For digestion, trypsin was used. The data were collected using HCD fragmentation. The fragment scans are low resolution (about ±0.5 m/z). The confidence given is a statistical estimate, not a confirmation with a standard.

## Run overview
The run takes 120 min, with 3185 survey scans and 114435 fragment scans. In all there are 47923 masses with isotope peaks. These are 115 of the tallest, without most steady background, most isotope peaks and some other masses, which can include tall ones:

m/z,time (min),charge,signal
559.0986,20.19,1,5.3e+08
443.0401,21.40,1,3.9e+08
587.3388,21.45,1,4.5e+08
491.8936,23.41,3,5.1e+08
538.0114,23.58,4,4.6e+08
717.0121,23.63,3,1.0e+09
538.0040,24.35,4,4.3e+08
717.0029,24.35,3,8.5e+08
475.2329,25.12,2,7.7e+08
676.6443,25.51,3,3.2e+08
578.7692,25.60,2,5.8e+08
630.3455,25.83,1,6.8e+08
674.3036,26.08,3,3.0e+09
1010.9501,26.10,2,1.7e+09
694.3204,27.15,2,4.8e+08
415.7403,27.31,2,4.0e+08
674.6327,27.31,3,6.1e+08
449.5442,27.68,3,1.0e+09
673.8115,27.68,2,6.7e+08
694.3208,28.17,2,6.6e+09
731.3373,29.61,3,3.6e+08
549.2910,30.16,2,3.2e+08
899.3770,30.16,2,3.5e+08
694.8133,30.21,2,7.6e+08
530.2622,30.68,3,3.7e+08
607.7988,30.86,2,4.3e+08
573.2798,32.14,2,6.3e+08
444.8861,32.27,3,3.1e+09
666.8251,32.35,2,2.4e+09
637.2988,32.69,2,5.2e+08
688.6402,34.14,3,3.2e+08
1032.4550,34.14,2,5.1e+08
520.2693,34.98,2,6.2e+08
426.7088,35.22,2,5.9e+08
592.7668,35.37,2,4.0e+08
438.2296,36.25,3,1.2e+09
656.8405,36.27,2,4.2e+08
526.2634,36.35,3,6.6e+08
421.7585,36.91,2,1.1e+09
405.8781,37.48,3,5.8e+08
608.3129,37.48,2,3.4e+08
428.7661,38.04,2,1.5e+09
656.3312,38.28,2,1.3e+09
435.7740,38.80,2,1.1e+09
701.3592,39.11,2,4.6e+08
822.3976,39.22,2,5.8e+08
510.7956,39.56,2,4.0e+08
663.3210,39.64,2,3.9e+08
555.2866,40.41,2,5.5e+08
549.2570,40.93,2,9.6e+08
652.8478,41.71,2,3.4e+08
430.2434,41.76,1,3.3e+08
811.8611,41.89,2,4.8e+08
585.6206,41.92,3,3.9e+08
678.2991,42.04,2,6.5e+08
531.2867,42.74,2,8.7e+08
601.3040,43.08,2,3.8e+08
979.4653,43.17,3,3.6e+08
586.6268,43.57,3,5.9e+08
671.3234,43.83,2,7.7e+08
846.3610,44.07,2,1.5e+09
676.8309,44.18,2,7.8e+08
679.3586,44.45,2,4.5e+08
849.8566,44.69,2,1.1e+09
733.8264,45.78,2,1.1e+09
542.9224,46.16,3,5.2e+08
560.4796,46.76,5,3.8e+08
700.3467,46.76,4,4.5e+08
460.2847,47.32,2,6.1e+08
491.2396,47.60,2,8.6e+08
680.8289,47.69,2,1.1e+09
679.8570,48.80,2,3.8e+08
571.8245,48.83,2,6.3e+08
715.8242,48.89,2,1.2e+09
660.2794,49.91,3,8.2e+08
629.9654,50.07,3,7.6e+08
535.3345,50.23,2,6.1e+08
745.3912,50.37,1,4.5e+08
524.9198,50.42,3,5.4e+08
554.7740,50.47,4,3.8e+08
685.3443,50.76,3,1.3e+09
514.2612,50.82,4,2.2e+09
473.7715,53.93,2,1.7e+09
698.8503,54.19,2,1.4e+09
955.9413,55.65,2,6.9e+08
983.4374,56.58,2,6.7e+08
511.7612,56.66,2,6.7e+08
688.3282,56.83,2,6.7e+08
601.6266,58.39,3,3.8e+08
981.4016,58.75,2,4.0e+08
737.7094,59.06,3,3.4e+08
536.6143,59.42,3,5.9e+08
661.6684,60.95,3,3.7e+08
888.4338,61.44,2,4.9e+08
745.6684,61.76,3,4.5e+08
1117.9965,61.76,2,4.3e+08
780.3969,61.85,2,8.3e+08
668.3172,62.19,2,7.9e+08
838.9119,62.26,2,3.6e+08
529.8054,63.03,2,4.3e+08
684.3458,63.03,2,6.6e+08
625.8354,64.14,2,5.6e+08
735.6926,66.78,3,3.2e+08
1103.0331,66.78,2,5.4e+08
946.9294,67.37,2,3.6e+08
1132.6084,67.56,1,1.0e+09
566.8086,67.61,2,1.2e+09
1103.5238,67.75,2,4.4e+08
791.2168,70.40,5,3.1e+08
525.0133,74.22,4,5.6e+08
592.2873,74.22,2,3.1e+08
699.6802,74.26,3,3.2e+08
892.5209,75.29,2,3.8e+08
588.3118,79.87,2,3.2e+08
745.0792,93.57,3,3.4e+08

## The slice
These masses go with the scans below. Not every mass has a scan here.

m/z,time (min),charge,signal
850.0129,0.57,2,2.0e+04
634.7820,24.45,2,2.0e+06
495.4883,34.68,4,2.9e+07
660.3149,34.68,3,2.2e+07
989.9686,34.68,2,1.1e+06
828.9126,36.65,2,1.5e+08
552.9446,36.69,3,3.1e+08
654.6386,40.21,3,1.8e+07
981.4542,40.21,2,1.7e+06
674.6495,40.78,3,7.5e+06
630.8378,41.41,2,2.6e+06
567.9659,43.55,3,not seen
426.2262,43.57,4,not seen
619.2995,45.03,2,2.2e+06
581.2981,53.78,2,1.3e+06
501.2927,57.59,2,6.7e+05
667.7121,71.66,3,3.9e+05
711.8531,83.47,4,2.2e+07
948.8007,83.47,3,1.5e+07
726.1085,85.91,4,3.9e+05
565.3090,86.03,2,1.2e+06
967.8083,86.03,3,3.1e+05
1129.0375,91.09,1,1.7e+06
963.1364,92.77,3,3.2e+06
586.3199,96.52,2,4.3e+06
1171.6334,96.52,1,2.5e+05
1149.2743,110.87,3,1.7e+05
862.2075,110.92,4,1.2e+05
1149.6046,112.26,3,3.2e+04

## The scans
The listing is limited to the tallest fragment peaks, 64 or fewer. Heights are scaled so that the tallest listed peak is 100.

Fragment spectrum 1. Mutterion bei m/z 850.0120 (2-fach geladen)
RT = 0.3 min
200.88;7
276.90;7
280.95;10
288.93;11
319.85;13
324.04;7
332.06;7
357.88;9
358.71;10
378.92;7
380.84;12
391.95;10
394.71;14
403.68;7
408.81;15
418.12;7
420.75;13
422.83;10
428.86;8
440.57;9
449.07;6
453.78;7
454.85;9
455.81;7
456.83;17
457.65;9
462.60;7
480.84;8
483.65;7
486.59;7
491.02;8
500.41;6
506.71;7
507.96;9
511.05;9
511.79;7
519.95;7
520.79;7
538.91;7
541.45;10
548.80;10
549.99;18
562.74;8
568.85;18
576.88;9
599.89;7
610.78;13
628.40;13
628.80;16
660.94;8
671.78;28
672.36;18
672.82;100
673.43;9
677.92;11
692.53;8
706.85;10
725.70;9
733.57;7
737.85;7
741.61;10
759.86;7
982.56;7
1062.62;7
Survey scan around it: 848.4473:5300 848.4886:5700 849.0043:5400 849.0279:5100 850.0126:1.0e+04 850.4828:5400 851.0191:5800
Potential peptides: unidentified

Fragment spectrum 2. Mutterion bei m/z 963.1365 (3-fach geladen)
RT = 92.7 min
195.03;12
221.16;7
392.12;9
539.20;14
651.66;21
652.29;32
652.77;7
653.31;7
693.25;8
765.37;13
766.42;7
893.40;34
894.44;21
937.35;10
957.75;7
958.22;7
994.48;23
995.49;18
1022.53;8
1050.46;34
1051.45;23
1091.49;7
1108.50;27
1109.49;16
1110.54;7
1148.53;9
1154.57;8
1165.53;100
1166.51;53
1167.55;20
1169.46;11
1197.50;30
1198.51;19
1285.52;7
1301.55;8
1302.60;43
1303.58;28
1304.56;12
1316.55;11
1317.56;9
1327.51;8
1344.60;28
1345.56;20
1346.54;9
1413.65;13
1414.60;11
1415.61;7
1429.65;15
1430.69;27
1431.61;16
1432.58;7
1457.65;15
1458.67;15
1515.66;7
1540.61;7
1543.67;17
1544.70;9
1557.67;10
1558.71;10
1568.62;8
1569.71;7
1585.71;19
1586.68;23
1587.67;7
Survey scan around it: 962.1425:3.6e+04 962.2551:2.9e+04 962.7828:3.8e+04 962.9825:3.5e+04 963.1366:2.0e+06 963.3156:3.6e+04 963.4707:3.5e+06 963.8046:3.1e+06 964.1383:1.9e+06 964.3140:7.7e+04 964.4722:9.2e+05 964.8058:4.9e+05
Potential peptides:
- [+43.0058]-FC[+57.0215]ADRPFLFFIQHGNTGAILFC[+57.0215]GR 50%
Peak assignments: 1165.53 is y11, 1166.51 is y11+i, 1302.60 is y12, 1050.46 is b8, 893.40 is y8, 652.29 is y5, 1197.50 is b9, 1303.58 is y12+i, 1344.60 is b10, 1108.50 is y10, 1430.69 is y13, 994.48 is y9, 1586.68 is b12+i, 1051.45 is b8+i, 894.44 is y8+i, 1345.56 is b10+i, 1198.51 is b9+i, 1585.71 is b12, 995.49 is y9+i, 1543.67 is y14, 1109.49 is y10+i, 1431.61 is y13+i, 1458.67 is b11+i, 1429.65 is a11, 1457.65 is b11, 539.20 is y4, 765.37 is y6, 1413.65 is y13-NH3, 1414.60 is y13-NH3+i, 1316.55 is a10, 937.35 is b7, 1148.53 is y11-NH3, 392.12 is y3, 1544.70 is y14+i, 693.25 is b5, 1022.53 is a8, 1327.51 is b10-NH3, 1091.49 is y10-NH3, 766.42 is y6+i, 1285.52 is y12-NH3

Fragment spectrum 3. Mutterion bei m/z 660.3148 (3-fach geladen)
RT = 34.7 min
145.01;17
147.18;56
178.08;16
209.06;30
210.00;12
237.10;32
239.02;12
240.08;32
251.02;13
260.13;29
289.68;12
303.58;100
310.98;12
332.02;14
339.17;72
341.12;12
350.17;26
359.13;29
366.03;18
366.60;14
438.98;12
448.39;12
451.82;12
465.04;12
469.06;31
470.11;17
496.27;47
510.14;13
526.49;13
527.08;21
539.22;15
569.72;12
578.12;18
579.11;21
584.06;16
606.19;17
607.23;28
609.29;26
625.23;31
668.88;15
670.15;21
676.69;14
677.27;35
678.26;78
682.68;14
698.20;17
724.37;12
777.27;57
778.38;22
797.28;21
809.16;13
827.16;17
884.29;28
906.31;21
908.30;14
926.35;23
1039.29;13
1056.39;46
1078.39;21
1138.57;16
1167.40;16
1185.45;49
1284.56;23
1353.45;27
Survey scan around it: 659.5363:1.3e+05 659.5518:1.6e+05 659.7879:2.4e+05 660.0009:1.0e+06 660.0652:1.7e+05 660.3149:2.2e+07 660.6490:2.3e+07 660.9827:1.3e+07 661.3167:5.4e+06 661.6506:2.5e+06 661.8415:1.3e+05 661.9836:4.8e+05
Potential peptides:
- QQTEHAVEGDC[+57.0215]DIHVLK 99%
Peak assignments: 678.26 is y12^2, 777.27 is b7-NH3, 147.18 is y1, 1185.45 is y10, 496.27 is y4, 1056.39 is y9, 469.06 is b4-H2O, 260.13 is y2, 359.13 is y3, 607.23 is b5-NH3, 884.29 is y7, 1353.45 is b12-NH3, 609.29 is y5, 926.35 is y16^2, 1284.56 is y11, 778.38 is b7-NH3+i, 1078.39 is b10-NH3, 906.31 is b8-NH3, 606.19 is b5-H2O, 539.22 is b10-H2O^2, 676.69 is b12-H2O^2, 239.02 is b2-H2O, 341.12 is y3-H2O or b3-NH3, 724.37 is y6

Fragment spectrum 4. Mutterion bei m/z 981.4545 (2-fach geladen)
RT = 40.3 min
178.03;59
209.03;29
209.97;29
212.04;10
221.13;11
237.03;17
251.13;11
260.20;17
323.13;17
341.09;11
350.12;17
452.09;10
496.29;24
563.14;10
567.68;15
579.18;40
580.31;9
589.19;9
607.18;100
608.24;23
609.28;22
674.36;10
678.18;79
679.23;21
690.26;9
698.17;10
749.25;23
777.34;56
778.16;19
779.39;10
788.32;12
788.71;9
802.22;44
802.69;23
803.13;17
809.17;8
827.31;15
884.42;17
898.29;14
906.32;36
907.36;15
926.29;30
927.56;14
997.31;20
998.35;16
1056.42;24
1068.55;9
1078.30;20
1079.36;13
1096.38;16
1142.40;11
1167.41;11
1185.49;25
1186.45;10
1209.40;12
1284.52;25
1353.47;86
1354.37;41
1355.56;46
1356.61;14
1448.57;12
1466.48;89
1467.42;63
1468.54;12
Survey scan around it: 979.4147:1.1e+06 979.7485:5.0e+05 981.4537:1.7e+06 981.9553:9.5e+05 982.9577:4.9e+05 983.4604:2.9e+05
Compared with scan 3, the neutral mass is about 17.03 Da lighter. Recurring here: that scan's y2, y4, y5, y7, y9, y10, y11 and y16^2.
Potential peptides:
- [-17.0265]-QQTEHAVEGDC[+57.0215]DIHVLK 99%
Peak assignments: 607.18 is b5, 1466.48 is b13, 1353.47 is b12, 678.18 is b6, 1467.42 is b13+i, 777.34 is b7, 1355.56 is y12, 802.22 is b14^2, 1354.37 is b12+i, 579.18 is a5, 906.32 is b8, 926.29 is y16^2, 1185.49 is y10, 1284.52 is y11, 1056.42 is y9, 496.29 is y4, 749.25 is a7, 608.24 is b5+i, 609.28 is y5, 679.23 is b6+i, 1078.30 is b10, 778.16 is b7+i, 884.42 is y7, 260.20 is y2, 323.13 is b3-H2O, 907.36 is b8+i, 1356.61 is y12+i, 1079.36 is b10+i, 1448.57 is b13-H2O, 1167.41 is y10-H2O, 341.09 is b3, 452.09 is b4-H2O, 1186.45 is y10+i, 212.04 is a2, 589.19 is b5-H2O

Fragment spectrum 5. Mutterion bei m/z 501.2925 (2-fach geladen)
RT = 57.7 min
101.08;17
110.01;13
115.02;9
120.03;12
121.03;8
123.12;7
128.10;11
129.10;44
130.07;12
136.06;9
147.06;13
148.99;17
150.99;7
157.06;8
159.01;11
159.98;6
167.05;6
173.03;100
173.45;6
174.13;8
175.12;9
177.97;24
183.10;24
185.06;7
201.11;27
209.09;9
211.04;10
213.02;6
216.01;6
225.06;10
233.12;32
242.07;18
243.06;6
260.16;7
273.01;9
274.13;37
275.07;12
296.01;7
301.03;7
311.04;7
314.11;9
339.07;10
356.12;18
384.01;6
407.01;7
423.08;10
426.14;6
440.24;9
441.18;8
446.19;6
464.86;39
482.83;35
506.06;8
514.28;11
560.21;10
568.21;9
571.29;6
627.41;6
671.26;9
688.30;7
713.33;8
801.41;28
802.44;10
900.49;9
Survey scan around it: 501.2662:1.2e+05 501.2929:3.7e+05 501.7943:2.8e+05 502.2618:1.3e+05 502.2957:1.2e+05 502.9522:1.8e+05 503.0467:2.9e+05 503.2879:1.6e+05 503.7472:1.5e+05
Potential peptides:
- TVLQNWLK 99%
Peak assignments: 173.03 is a2, 129.10 is y1-H2O, 801.41 is y6, 201.11 is b2, 183.10 is b2-H2O, 242.07 is y2-H2O, 147.06 is y1, 159.01 is W immonium, 560.21 is y4, 802.44 is y6+i, 314.11 is b3, 671.26 is y5-NH3, 900.49 is y7, 260.16 is y2, 688.30 is y5, 296.01 is b3-H2O, 446.19 is y3

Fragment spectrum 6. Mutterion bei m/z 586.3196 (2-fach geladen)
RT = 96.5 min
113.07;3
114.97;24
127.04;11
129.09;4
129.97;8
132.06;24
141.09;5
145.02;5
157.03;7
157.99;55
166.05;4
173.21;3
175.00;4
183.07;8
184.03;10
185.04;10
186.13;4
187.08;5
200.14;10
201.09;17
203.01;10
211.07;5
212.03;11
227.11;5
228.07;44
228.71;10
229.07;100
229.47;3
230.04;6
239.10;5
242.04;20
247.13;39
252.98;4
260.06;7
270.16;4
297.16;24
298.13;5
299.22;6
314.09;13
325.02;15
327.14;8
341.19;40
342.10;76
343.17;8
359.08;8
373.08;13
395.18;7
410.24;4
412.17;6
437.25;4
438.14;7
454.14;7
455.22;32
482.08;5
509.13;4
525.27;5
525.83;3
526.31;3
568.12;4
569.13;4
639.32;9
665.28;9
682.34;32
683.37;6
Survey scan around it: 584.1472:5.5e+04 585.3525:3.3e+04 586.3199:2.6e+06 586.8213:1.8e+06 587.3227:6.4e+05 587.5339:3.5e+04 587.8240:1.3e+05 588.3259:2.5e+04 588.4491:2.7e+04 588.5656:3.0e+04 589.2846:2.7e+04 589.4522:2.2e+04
Potential peptides:
- [+43.0058]-NALLNLVGSDL 85%
Peak assignments: 229.07 is b2, 342.10 is b3, 157.99 is b1, 247.13 is y2, 455.22 is b4, 682.34 is b6, 132.06 is y1, 201.09 is a2, 325.02 is b3-NH3, 314.09 is a3, 373.08 is y4-H2O, 212.03 is b2-NH3, 665.28 is b6-NH3, 129.97 is a1, 438.14 is b4-NH3, 683.37 is b6+i, 211.07 is b2-H2O, 437.25 is b4-H2O

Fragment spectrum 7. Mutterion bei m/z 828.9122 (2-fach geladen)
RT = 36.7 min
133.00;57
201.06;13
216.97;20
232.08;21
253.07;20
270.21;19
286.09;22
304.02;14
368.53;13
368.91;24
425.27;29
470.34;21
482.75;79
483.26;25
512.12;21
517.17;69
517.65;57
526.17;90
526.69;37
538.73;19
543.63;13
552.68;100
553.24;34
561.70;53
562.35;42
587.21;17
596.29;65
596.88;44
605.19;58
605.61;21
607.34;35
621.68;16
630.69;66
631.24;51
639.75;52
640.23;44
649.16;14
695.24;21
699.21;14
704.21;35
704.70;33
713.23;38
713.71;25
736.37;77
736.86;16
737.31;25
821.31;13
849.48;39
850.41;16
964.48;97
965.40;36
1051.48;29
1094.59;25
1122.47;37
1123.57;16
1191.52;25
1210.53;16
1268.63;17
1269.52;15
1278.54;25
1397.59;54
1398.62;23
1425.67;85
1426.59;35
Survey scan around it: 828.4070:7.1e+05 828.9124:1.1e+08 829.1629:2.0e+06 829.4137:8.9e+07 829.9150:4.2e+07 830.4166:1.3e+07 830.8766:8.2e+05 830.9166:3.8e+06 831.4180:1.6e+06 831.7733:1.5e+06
Potential peptides:
- IRISHELDSASSEVN 99%
Peak assignments: 964.48 is b8, 1425.67 is b13, 482.75 is b8^2, 736.37 is b6, 133.00 is y1, 849.48 is b7, 1122.47 is b10, 965.40 is b8+i, 607.34 is b5, 1426.59 is b13+i, 425.27 is b7^2, 1051.48 is b9, 1094.59 is a10, 1191.52 is b11-H2O, 1278.54 is b12-H2O, 470.34 is b4, 232.08 is y2, 253.07 is b2-NH3, 270.21 is b2, 1268.63 is a12, 850.41 is b7+i, 1123.57 is b10+i

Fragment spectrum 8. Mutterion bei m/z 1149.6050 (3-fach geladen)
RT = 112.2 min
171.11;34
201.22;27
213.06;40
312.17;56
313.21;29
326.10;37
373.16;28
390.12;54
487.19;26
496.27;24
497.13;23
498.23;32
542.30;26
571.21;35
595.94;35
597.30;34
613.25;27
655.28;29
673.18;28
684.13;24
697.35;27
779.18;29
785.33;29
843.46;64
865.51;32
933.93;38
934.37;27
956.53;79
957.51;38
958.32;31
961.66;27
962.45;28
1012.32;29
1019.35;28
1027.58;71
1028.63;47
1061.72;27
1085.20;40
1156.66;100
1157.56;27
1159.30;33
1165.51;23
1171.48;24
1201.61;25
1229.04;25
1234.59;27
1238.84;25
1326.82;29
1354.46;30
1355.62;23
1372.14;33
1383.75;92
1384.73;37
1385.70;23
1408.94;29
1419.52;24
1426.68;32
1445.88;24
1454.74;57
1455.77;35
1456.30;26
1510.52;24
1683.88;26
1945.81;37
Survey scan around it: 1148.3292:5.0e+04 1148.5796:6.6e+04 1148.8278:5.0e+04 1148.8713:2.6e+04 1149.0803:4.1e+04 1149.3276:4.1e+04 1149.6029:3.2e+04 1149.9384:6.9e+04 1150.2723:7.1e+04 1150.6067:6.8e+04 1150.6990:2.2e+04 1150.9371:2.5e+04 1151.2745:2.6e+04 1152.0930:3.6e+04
Potential peptides:
- VIVVWVGTNN[+0.9840]HENTAEEVAGGIEAIVQLINTR 25%
- VIVVWVGTN[+0.9840]NHENTAEEVAGGIEAIVQLINTR 20%
- VIVVWVGTNNHEN[+0.9840]TAEEVAGGIEAIVQLINTR 20%
- VIVVWVGTNNHENTAEEVAGGIEAIVQLINTR isolated at M+1 15%
Peak assignments (best match): 1156.66 is y10, 1383.75 is y13, 956.53 is y8, 1027.58 is y9, 843.46 is y7, 1454.74 is y14, 312.17 is b3, 390.12 is y3, 1028.63 is y9+i, 213.06 is b2, 957.51 is y8+i, 1384.73 is y13+i, 1455.77 is y14+i, 597.30 is b5, 1326.82 is y12, 373.16 is y3-NH3 or y6^2, 1157.56 is y10+i, 542.30 is b10^2, 1201.61 is b23-H2O^2

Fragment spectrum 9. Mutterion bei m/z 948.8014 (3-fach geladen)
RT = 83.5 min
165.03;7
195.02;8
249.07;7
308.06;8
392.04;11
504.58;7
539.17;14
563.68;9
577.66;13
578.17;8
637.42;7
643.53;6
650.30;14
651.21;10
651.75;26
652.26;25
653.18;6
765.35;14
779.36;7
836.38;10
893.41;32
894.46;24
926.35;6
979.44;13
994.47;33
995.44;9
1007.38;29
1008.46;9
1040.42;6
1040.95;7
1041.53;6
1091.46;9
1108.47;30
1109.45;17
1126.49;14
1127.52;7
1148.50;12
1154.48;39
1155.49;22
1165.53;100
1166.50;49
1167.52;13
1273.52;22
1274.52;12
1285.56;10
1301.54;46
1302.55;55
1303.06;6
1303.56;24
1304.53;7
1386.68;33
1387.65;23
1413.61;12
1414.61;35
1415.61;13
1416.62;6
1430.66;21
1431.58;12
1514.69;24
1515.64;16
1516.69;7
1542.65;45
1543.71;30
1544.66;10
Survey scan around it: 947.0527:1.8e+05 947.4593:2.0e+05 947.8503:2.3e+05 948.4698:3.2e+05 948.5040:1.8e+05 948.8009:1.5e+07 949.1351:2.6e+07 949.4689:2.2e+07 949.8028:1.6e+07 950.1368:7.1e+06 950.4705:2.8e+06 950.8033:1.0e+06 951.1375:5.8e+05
Potential peptides:
- FC[+57.0215]ADRPFLFFIQHGNTGAILFC[+57.0215]GR 99%
Peak assignments: 1165.53 is y11, 1302.55 is y12, 1166.50 is y11+i, 1301.54 is b10, 1542.65 is b12, 1154.48 is b9, 1414.61 is b11, 994.47 is y9, 1386.68 is a11, 893.41 is y8, 1108.47 is y10, 1007.38 is b8, 651.75 is y12^2 or b10^2, 652.26 is y5, 1155.49 is b9+i, 1273.52 is a10, 1430.66 is y13, 1109.45 is y10+i, 650.30 is b5, 539.17 is y4, 765.35 is y6, 1126.49 is a9, 1415.61 is b11+i, 979.44 is a8, 577.66 is b9^2, 1413.61 is y13-NH3, 1148.50 is y11-NH3, 1431.58 is y13+i, 392.04 is y3, 1285.56 is y12-NH3, 836.38 is y7, 995.44 is y9+i, 1008.46 is b8+i, 1091.46 is y10-NH3, 308.06 is b2, 653.18 is y5+i, 926.35 is b15^2

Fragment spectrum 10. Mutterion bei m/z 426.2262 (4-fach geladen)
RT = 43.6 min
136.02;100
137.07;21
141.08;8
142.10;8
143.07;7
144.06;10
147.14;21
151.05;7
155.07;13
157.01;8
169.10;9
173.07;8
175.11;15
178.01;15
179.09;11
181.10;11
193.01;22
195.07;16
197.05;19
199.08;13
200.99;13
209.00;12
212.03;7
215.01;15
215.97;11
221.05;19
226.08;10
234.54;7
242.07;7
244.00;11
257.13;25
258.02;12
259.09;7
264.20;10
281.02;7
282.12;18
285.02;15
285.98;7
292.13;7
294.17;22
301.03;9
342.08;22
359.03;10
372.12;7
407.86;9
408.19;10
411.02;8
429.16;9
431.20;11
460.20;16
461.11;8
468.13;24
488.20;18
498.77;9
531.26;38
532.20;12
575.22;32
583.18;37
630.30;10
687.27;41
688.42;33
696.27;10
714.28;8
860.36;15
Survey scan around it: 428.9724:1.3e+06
Potential peptides:
- ELKDDLKGDLSGHFK 99%
Peak assignments: 583.18 is b5-H2O, 575.22 is y5, 294.17 is y2, 147.14 is y1, 488.20 is y4, 860.36 is y8, 215.01 is a2, 431.20 is y3, 498.77 is b9-H2O^2, 714.28 is b6

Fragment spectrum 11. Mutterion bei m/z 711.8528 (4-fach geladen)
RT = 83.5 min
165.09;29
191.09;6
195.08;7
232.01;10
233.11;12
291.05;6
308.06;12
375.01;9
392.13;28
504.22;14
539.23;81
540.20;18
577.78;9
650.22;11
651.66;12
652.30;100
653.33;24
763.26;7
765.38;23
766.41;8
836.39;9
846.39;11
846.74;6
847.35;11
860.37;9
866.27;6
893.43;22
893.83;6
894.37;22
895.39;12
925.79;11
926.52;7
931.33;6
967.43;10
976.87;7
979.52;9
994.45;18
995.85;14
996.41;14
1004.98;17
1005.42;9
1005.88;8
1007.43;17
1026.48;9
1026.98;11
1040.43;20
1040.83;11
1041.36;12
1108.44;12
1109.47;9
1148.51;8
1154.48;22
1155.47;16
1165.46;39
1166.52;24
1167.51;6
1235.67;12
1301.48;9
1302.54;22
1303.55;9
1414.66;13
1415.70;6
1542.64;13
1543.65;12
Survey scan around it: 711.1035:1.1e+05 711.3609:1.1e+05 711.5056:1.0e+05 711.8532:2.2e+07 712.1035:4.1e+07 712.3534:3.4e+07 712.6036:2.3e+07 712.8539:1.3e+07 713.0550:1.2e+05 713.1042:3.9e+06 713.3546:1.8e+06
Same neutral mass as scan 9, at another charge and at about the same time. Recurring here: scan 9's y5, y6, y7, y8, y9, y10, y11 and y12.
Potential peptides:
- FC[+57.0215]ADRPFLFFIQHGNTGAILFC[+57.0215]GR 99%
Peak assignments: 652.30 is y5, 539.23 is y4, 1165.46 is y11, 392.13 is y3, 653.33 is y5+i, 1166.52 is y11+i, 765.38 is y6, 894.37 is b7, 1154.48 is b9, 1302.54 is y12, 893.43 is y8, 1040.43 is b18^2, 540.20 is y4+i, 994.45 is y9, 1007.43 is b8, 1004.98 is b17^2, 1155.47 is b9+i, 996.41 is b17-NH3^2 or b17-H2O^2, 504.22 is b8^2, 1542.64 is b12, 1414.66 is b11, 308.06 is b2, 1108.44 is y10, 895.39 is b7+i, 925.79 is b15^2, 650.22 is b5, 232.01 is y2, 836.39 is y7, 375.01 is y3-NH3, 1109.47 is y10+i, 1303.55 is y12+i, 577.78 is b9^2, 860.37 is b14-NH3^2 or b14-H2O^2, 1301.48 is b10, 766.41 is y6+i, 1148.51 is y11-NH3, 976.87 is b16^2, 1415.70 is b11+i, 291.05 is b2-NH3, 846.74 is y22^3

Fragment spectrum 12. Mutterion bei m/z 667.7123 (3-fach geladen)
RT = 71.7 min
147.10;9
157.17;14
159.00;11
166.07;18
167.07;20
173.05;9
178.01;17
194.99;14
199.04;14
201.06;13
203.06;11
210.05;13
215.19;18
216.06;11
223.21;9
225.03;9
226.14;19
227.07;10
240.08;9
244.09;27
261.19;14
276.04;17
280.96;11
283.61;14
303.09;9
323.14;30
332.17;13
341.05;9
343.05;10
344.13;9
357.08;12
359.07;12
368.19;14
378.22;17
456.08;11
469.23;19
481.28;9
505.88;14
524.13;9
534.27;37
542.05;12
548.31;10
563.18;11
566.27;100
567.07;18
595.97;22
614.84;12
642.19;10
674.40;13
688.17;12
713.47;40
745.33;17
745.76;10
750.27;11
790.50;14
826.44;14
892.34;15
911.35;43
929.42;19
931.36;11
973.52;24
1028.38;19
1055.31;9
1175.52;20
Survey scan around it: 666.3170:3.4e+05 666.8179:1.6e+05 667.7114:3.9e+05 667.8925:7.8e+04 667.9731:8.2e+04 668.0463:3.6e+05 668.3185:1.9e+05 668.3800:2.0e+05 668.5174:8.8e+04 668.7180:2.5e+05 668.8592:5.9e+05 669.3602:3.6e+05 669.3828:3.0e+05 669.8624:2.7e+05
Potential peptides:
- PPPELPGGPSVFIFPPKPK 99%
Peak assignments: 566.27 is y5, 911.35 is b10-H2O, 713.47 is y6, 534.27 is b5, 244.09 is y2, 973.52 is y8, 167.07 is a2, 1175.52 is b12, 1028.38 is b11, 929.42 is b10, 469.23 is y4, 745.33 is b8, 194.99 is b2, 505.88 is b11-H2O^2, 826.44 is y7, 283.61 is y5^2, 548.31 is y5-H2O, 147.10 is y1

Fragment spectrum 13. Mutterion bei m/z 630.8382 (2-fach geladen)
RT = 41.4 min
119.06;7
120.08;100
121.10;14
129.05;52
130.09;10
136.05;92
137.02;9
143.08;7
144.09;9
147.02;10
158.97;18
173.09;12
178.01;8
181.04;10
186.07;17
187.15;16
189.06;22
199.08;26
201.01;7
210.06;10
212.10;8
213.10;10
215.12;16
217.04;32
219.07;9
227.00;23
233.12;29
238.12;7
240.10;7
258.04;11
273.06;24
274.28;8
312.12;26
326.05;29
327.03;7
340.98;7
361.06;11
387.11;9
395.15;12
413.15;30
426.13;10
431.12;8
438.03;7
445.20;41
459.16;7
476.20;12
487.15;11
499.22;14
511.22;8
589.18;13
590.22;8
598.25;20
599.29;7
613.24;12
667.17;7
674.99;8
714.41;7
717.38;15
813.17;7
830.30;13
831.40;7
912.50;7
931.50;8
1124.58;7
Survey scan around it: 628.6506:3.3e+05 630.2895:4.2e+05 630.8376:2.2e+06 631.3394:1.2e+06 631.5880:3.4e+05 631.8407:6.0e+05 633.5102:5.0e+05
Potential peptides:
- DTLTISGKPEVT 99%
Peak assignments: 120.08 is y1, 445.20 is y4, 217.04 is b2, 413.15 is b4-H2O, 199.08 is b2-H2O, 312.12 is b3-H2O, 189.06 is a2, 717.38 is y7, 830.30 is y8, 613.24 is b6-H2O or y6-NH3, 219.07 is y2, 431.12 is b4, 931.50 is y9, 201.01 is y2-H2O, 831.40 is y8+i, 1124.58 is b11-NH3

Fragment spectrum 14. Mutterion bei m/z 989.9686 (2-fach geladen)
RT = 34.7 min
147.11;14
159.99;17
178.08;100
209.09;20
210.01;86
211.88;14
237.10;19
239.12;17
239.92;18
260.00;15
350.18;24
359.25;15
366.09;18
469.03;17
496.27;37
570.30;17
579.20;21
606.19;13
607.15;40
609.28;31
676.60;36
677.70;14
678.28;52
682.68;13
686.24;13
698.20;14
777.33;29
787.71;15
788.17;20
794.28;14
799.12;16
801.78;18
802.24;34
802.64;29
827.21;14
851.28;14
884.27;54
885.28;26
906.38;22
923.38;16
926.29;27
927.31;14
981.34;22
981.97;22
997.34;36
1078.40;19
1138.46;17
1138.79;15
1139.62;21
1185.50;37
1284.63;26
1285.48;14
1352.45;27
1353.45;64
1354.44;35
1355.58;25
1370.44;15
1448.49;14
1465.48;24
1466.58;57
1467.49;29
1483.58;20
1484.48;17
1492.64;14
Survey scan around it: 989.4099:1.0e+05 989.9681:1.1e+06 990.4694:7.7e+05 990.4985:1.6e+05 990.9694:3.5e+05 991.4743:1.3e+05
The same neutral mass as scan 3, in a different charge state and at about the same time. Recurring here: scan 3's y1, y2, y3, y4, y5, y7, y10 and y11.
Potential peptides:
- QQTEHAVEGDC[+57.0215]DIHVLK 99%
Peak assignments: 1353.45 is b12-NH3, 1466.58 is b13-NH3, 884.27 is y7, 678.28 is y12^2 or b6-NH3, 607.15 is b5-NH3, 1185.50 is y10, 496.27 is y4, 1354.44 is b12-NH3+i, 609.28 is y5, 1467.49 is b13-NH3+i, 777.33 is b7-NH3, 1352.45 is b12-H2O, 885.28 is y7+i, 1284.63 is y11, 1355.58 is y12, 1465.48 is b13-H2O, 906.38 is b8-NH3, 1483.58 is b13, 1078.40 is b10-NH3, 1484.48 is b13+i, 239.12 is b2-H2O, 923.38 is b8, 359.25 is y3, 1370.44 is b12, 260.00 is y2, 1492.64 is y13, 147.11 is y1, 794.28 is b7, 1285.48 is y11+i, 606.19 is b5-H2O

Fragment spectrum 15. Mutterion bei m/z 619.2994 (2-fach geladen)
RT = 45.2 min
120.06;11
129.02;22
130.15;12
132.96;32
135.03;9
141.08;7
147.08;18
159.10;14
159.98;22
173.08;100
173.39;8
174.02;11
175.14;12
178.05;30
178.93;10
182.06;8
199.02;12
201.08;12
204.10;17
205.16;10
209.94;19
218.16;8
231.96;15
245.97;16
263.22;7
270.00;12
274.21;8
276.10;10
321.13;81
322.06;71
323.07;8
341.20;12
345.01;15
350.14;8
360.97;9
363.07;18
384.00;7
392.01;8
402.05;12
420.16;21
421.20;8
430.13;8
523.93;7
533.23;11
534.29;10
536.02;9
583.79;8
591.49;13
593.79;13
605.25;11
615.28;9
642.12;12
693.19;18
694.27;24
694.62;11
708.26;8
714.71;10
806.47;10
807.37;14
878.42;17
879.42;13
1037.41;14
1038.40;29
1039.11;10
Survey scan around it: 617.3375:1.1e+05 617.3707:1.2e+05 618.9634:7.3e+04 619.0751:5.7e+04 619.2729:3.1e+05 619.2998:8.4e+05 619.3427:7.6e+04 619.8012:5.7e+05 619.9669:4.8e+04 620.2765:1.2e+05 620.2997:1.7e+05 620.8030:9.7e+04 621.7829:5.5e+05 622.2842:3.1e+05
Potential peptides:
- SLC[+57.0215]ALC[+57.0215]IGSEK 99%
Peak assignments: 173.08 is a2, 129.02 is y1-H2O, 420.16 is y4, 693.19 is y6, 363.07 is y3, 147.08 is y1, 1037.41 is y9, 201.08 is b2, 533.23 is y5, 806.47 is y7, 276.10 is y2, 360.97 is b3, 421.20 is y4+i

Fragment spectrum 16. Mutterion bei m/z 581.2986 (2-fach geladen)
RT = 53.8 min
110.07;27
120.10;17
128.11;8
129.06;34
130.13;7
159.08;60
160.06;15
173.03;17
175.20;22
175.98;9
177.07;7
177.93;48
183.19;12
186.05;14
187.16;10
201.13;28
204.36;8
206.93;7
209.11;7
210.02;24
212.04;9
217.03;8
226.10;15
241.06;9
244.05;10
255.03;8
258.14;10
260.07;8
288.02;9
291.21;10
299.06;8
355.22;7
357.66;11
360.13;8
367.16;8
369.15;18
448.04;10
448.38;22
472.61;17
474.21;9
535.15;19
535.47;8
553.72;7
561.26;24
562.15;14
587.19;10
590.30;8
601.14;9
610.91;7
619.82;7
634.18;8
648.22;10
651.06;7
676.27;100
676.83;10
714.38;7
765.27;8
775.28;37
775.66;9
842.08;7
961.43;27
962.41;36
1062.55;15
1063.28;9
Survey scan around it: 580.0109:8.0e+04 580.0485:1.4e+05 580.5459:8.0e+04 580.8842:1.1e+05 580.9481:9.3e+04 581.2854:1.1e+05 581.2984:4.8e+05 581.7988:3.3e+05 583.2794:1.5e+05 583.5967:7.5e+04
Potential peptides:
- VTWVDLASDR 99%
Peak assignments: 676.27 is y6, 159.08 is W immonium, 775.28 is y7, 201.13 is b2, 961.43 is y8, 561.26 is y5, 175.20 is y1, 369.15 is b3-H2O, 173.03 is a2, 1062.55 is y9, 183.19 is b2-H2O, 601.14 is b5, 360.13 is y3-NH3, 714.38 is b6

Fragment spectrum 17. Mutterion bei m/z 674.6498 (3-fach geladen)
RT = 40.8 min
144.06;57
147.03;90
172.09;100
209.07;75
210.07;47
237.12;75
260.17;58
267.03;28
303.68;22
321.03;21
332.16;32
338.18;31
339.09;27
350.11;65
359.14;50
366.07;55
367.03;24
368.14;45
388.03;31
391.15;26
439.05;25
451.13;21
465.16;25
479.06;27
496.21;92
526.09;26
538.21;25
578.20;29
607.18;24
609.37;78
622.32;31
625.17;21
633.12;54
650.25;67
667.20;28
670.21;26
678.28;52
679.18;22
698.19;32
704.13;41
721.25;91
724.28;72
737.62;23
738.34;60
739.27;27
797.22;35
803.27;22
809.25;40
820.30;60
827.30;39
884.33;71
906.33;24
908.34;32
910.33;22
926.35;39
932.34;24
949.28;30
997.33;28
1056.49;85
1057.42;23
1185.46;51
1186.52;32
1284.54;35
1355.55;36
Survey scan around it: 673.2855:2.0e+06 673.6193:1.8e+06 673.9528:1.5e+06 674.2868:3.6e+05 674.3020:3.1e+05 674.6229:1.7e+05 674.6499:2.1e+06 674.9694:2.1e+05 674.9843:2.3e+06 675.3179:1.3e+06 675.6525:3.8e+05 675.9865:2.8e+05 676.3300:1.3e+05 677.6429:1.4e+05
Against scan 14, this peptide measures about 43.00 Da heavier. Shared peaks include that scan's y2, y3, y4, y5, y7, y10, y11 and y12.
Potential peptides:
- [+43.0058]-QQTEHAVEGDC[+57.0215]DIHVLK 85%
Peak assignments: 172.09 is b1, 496.21 is y4, 721.25 is b6-NH3, 147.03 is y1, 1056.49 is y9, 609.37 is y5, 724.28 is y6, 884.33 is y7, 650.25 is b11^2 or b5-NH3, 820.30 is b7-NH3, 738.34 is b6, 260.17 is y2, 144.06 is a1, 678.28 is y12^2, 1185.46 is y10, 359.14 is y3, 926.35 is y16^2, 1355.55 is y12, 1284.54 is y11, 1186.52 is y10+i, 667.20 is b5, 739.27 is b6+i, 1057.42 is y9+i

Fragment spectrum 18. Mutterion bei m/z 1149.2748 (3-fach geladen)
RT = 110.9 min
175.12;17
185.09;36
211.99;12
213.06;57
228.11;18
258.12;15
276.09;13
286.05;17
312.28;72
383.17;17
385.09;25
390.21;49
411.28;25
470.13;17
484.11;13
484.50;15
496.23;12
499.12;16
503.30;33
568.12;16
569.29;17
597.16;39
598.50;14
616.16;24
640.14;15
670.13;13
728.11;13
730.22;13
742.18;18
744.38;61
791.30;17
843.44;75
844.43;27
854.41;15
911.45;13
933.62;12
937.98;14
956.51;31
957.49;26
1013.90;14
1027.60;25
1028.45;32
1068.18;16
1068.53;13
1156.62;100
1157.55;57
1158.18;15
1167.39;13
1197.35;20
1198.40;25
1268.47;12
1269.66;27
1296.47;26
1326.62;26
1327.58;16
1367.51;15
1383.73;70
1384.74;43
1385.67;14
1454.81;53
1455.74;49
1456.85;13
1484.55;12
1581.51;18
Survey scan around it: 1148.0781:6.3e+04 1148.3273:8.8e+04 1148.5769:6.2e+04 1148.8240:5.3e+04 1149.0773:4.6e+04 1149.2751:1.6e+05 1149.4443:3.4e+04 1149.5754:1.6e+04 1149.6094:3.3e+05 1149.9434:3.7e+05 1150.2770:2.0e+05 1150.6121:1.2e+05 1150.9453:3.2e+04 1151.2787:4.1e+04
Potential peptides:
- VIVVWVGTNNHENTAEEVAGGIEAIVQLINTR 99%
Peak assignments: 1156.62 is y10, 843.44 is y7, 312.28 is b3, 1383.73 is y13, 744.38 is y6, 1157.55 is y10+i, 213.06 is b2, 1454.81 is y14, 390.21 is y3, 1455.74 is y14+i, 1384.74 is y13+i, 185.09 is a2, 503.30 is y4, 956.51 is y8, 1269.66 is y11, 844.43 is y7+i, 1296.47 is y24^2, 1326.62 is y12, 1027.60 is y9, 411.28 is b4, 569.29 is a5, 175.12 is y1, 1327.58 is y12+i, 854.41 is b8, 258.12 is y2-H2O, 937.98 is b17-H2O^2, 728.11 is y14^2, 276.09 is y2

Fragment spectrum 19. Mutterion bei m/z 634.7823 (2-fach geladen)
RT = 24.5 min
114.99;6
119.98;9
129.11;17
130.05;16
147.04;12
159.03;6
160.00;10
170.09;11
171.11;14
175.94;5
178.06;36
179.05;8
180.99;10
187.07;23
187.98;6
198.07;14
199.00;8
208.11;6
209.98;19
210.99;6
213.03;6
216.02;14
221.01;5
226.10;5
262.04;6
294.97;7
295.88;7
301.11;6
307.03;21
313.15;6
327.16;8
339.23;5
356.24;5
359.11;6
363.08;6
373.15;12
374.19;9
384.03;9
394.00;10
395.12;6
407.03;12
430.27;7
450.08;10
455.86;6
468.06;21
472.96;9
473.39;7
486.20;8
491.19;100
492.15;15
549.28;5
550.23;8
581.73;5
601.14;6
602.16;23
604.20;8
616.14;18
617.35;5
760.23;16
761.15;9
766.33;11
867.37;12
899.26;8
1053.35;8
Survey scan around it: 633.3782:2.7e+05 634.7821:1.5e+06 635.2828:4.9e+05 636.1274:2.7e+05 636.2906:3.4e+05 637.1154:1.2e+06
Potential peptides:
- QSGETFQPSC[+57.0215]K 99%
Peak assignments: 491.19 is y4, 602.16 is y5-NH3, 307.03 is y2, 129.11 is y1-H2O, 760.23 is b7-H2O, 492.15 is y4+i, 198.07 is b2-H2O, 216.02 is b2, 867.37 is y7, 147.04 is y1, 766.33 is y6, 394.00 is y3, 119.98 is F immonium, 384.03 is b4-H2O, 761.15 is b7-H2O+i, 1053.35 is y9, 486.20 is b5-NH3, 601.14 is y5-H2O, 301.11 is y5-H2O^2

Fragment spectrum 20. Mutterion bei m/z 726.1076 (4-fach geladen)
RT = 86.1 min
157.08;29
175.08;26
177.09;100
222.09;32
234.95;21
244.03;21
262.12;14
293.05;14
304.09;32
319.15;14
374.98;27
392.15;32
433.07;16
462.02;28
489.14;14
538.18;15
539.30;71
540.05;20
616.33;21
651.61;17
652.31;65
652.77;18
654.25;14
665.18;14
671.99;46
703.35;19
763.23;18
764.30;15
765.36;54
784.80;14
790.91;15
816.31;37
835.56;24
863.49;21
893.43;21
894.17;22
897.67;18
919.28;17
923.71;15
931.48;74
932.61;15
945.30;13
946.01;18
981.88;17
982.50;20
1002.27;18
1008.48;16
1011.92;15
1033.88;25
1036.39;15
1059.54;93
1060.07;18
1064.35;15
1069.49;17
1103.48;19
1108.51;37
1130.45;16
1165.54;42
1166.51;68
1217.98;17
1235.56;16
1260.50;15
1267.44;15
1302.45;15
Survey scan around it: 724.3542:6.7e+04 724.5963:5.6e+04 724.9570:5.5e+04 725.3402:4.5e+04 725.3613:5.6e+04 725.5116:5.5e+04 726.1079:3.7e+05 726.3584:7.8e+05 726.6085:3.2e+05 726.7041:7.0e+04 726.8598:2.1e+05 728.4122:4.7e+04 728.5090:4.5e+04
Relative to scan 9, the neutral mass is about 57.02 Da heavier. Recurring here: that scan's y3, y4, y5, y6, y8, y10 and y11. Moved by the same mass: scan 9's b8 to 1064.35.
Potential peptides:
- [+57.0215]-FC[+57.0215]ADRPFLFFIQHGNTGAILFC[+57.0215]GR 55%
Peak assignments: 177.09 is a1, 539.30 is y4, 652.31 is y5, 765.36 is y6, 1165.54 is y11, 1108.51 is y10, 392.15 is y3, 157.08 is y1-H2O, 175.08 is y1, 893.43 is y8, 1060.07 is b18-H2O^2, 897.67 is b14^2, 1069.49 is b18^2, 919.28 is y16^2, 1064.35 is b8

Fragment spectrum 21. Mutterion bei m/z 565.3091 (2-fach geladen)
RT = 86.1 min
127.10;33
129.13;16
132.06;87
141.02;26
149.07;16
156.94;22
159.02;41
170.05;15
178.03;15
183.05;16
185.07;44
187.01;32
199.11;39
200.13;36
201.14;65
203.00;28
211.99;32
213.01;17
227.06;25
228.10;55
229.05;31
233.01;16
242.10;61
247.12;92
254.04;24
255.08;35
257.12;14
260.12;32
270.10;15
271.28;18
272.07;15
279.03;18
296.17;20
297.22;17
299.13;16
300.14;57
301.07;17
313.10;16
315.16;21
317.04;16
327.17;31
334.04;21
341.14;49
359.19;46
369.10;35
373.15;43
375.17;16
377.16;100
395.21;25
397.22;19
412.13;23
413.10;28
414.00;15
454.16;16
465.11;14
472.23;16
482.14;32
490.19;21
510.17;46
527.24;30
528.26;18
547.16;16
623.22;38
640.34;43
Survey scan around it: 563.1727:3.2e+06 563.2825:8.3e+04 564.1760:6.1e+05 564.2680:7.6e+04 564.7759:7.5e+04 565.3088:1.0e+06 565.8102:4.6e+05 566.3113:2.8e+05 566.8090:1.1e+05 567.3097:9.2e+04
Compared with scan 6, the neutral mass is about 42.02 Da lighter. Recurring here: that scan's y1 and y2. Moved by the same mass: scan 6's b2 to 187.01, b3 to 300.14, b4 to 413.10, b6 to 640.34.
Potential peptides:
- N[+0.9840]ALLNLVGSDL 95%
Peak assignments: 247.12 is y2, 132.06 is y1, 300.14 is b3, 640.34 is b6, 159.02 is a2, 187.01 is b2, 527.24 is b5, 413.10 is b4, 395.21 is b4-H2O, 334.04 is y3, 490.19 is y5, 472.23 is y5-H2O, 170.05 is b2-NH3

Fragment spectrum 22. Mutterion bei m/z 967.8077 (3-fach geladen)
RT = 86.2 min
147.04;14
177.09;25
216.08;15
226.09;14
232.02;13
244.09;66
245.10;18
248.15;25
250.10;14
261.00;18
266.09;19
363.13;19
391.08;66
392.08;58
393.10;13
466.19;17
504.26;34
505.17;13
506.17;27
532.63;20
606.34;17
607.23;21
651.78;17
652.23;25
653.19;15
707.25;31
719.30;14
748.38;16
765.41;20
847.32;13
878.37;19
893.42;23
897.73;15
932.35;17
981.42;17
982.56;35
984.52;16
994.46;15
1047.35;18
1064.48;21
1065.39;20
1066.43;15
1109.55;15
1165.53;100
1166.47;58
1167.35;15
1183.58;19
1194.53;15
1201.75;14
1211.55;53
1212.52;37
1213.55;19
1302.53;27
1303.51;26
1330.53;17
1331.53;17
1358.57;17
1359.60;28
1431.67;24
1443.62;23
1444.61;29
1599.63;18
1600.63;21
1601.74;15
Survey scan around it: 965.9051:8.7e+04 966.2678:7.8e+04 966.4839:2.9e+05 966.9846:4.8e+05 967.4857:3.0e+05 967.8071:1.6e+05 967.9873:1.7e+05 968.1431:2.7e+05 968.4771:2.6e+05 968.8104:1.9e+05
Potential peptides:
- [+57.0215]-FC[+57.0215]ADRPFLFFIQHGNTGAILFC[+57.0215]GR 40%
- FC[+57.0215]AD[+57.0215]RPFLFFIQHGNTGAILFC[+57.0215]GR 20%
The peaks do not settle the modification site.
Peak assignments (best match): 1165.53 is y11, 392.08 is y3, 1166.47 is y11+i, 1211.55 is b9, 1212.52 is b9+i, 707.25 is b5, 1302.53 is y12, 1303.51 is y12+i, 652.23 is y5, 177.09 is a1, 893.42 is y8, 1064.48 is b8, 1600.63 is b12+i, 532.63 is b8^2, 765.41 is y6, 1183.58 is a9, 1599.63 is b12, 1047.35 is b8-NH3, 651.78 is y12^2, 606.34 is b9^2, 1358.57 is b10, 748.38 is y6-NH3, 1194.53 is b9-NH3, 897.73 is b14^2, 994.46 is y9, 393.10 is y3+i, 232.02 is y2

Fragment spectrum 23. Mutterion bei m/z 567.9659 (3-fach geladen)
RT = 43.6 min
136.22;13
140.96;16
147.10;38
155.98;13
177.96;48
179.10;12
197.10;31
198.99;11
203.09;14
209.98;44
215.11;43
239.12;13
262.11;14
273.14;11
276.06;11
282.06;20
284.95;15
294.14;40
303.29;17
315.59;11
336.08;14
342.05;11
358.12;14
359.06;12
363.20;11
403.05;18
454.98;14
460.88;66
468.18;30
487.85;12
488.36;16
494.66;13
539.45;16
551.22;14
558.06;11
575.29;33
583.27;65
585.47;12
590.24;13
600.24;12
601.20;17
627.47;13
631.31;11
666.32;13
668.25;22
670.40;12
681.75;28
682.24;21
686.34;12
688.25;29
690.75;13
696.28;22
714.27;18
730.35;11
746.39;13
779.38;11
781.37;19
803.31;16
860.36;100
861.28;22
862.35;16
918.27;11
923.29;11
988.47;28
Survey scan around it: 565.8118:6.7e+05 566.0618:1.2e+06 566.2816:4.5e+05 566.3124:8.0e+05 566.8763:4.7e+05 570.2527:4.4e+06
The same neutral mass as scan 10, in a different charge state and at about the same time. The peaks in common include that scan's b6, y1, y2, y4, y5 and y8.
Potential peptides:
- ELKDDLKGDLSGHFK 99%
Peak assignments: 860.36 is y8, 583.27 is b5-H2O, 215.11 is a2, 294.14 is y2, 147.10 is y1, 575.29 is y5, 468.18 is b4-H2O, 688.25 is y6, 988.47 is y9, 861.28 is y8+i, 714.27 is b6, 601.20 is b5, 488.36 is y4, 803.31 is y7, 551.22 is y10^2, 666.32 is y12^2, 494.66 is y9^2, 686.34 is a6, 730.35 is y13^2

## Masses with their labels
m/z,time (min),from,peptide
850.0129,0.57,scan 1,unknown
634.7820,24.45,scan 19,QSGETFQPSC[+57.0215]K
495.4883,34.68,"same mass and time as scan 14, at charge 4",QQTEHAVEGDC[+57.0215]DIHVLK
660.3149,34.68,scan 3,QQTEHAVEGDC[+57.0215]DIHVLK
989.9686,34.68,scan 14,QQTEHAVEGDC[+57.0215]DIHVLK
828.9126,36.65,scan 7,IRISHELDSASSEVN
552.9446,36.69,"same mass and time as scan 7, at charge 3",IRISHELDSASSEVN
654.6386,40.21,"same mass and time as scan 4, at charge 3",[-17.0265]-QQTEHAVEGDC[+57.0215]DIHVLK
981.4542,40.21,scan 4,[-17.0265]-QQTEHAVEGDC[+57.0215]DIHVLK
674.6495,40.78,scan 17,[+43.0058]-QQTEHAVEGDC[+57.0215]DIHVLK
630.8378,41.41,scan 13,DTLTISGKPEVT
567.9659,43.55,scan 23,ELKDDLKGDLSGHFK
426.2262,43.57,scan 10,ELKDDLKGDLSGHFK
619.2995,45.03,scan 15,SLC[+57.0215]ALC[+57.0215]IGSEK
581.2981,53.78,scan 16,VTWVDLASDR
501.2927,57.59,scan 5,TVLQNWLK
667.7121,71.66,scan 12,PPPELPGGPSVFIFPPKPK
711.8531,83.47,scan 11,FC[+57.0215]ADRPFLFFIQHGNTGAILFC[+57.0215]GR
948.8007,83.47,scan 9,FC[+57.0215]ADRPFLFFIQHGNTGAILFC[+57.0215]GR
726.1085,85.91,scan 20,[+57.0215]-FC[+57.0215]ADRPFLFFIQHGNTGAILFC[+57.0215]GR (uncertain)
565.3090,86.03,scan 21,N[+0.9840]ALLNLVGSDL
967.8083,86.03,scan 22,[+57.0215]-FC[+57.0215]ADRPFLFFIQHGNTGAILFC[+57.0215]GR (only a guess)
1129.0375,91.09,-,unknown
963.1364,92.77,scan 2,[+43.0058]-FC[+57.0215]ADRPFLFFIQHGNTGAILFC[+57.0215]GR (uncertain)
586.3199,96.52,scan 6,[+43.0058]-NALLNLVGSDL
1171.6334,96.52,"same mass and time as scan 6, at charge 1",[+43.0058]-NALLNLVGSDL
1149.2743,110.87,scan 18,VIVVWVGTNNHENTAEEVAGGIEAIVQLINTR
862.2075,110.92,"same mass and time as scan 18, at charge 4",VIVVWVGTNNHENTAEEVAGGIEAIVQLINTR
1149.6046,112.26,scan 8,VIVVWVGTNN[+0.9840]HENTAEEVAGGIEAIVQLINTR (only a guess)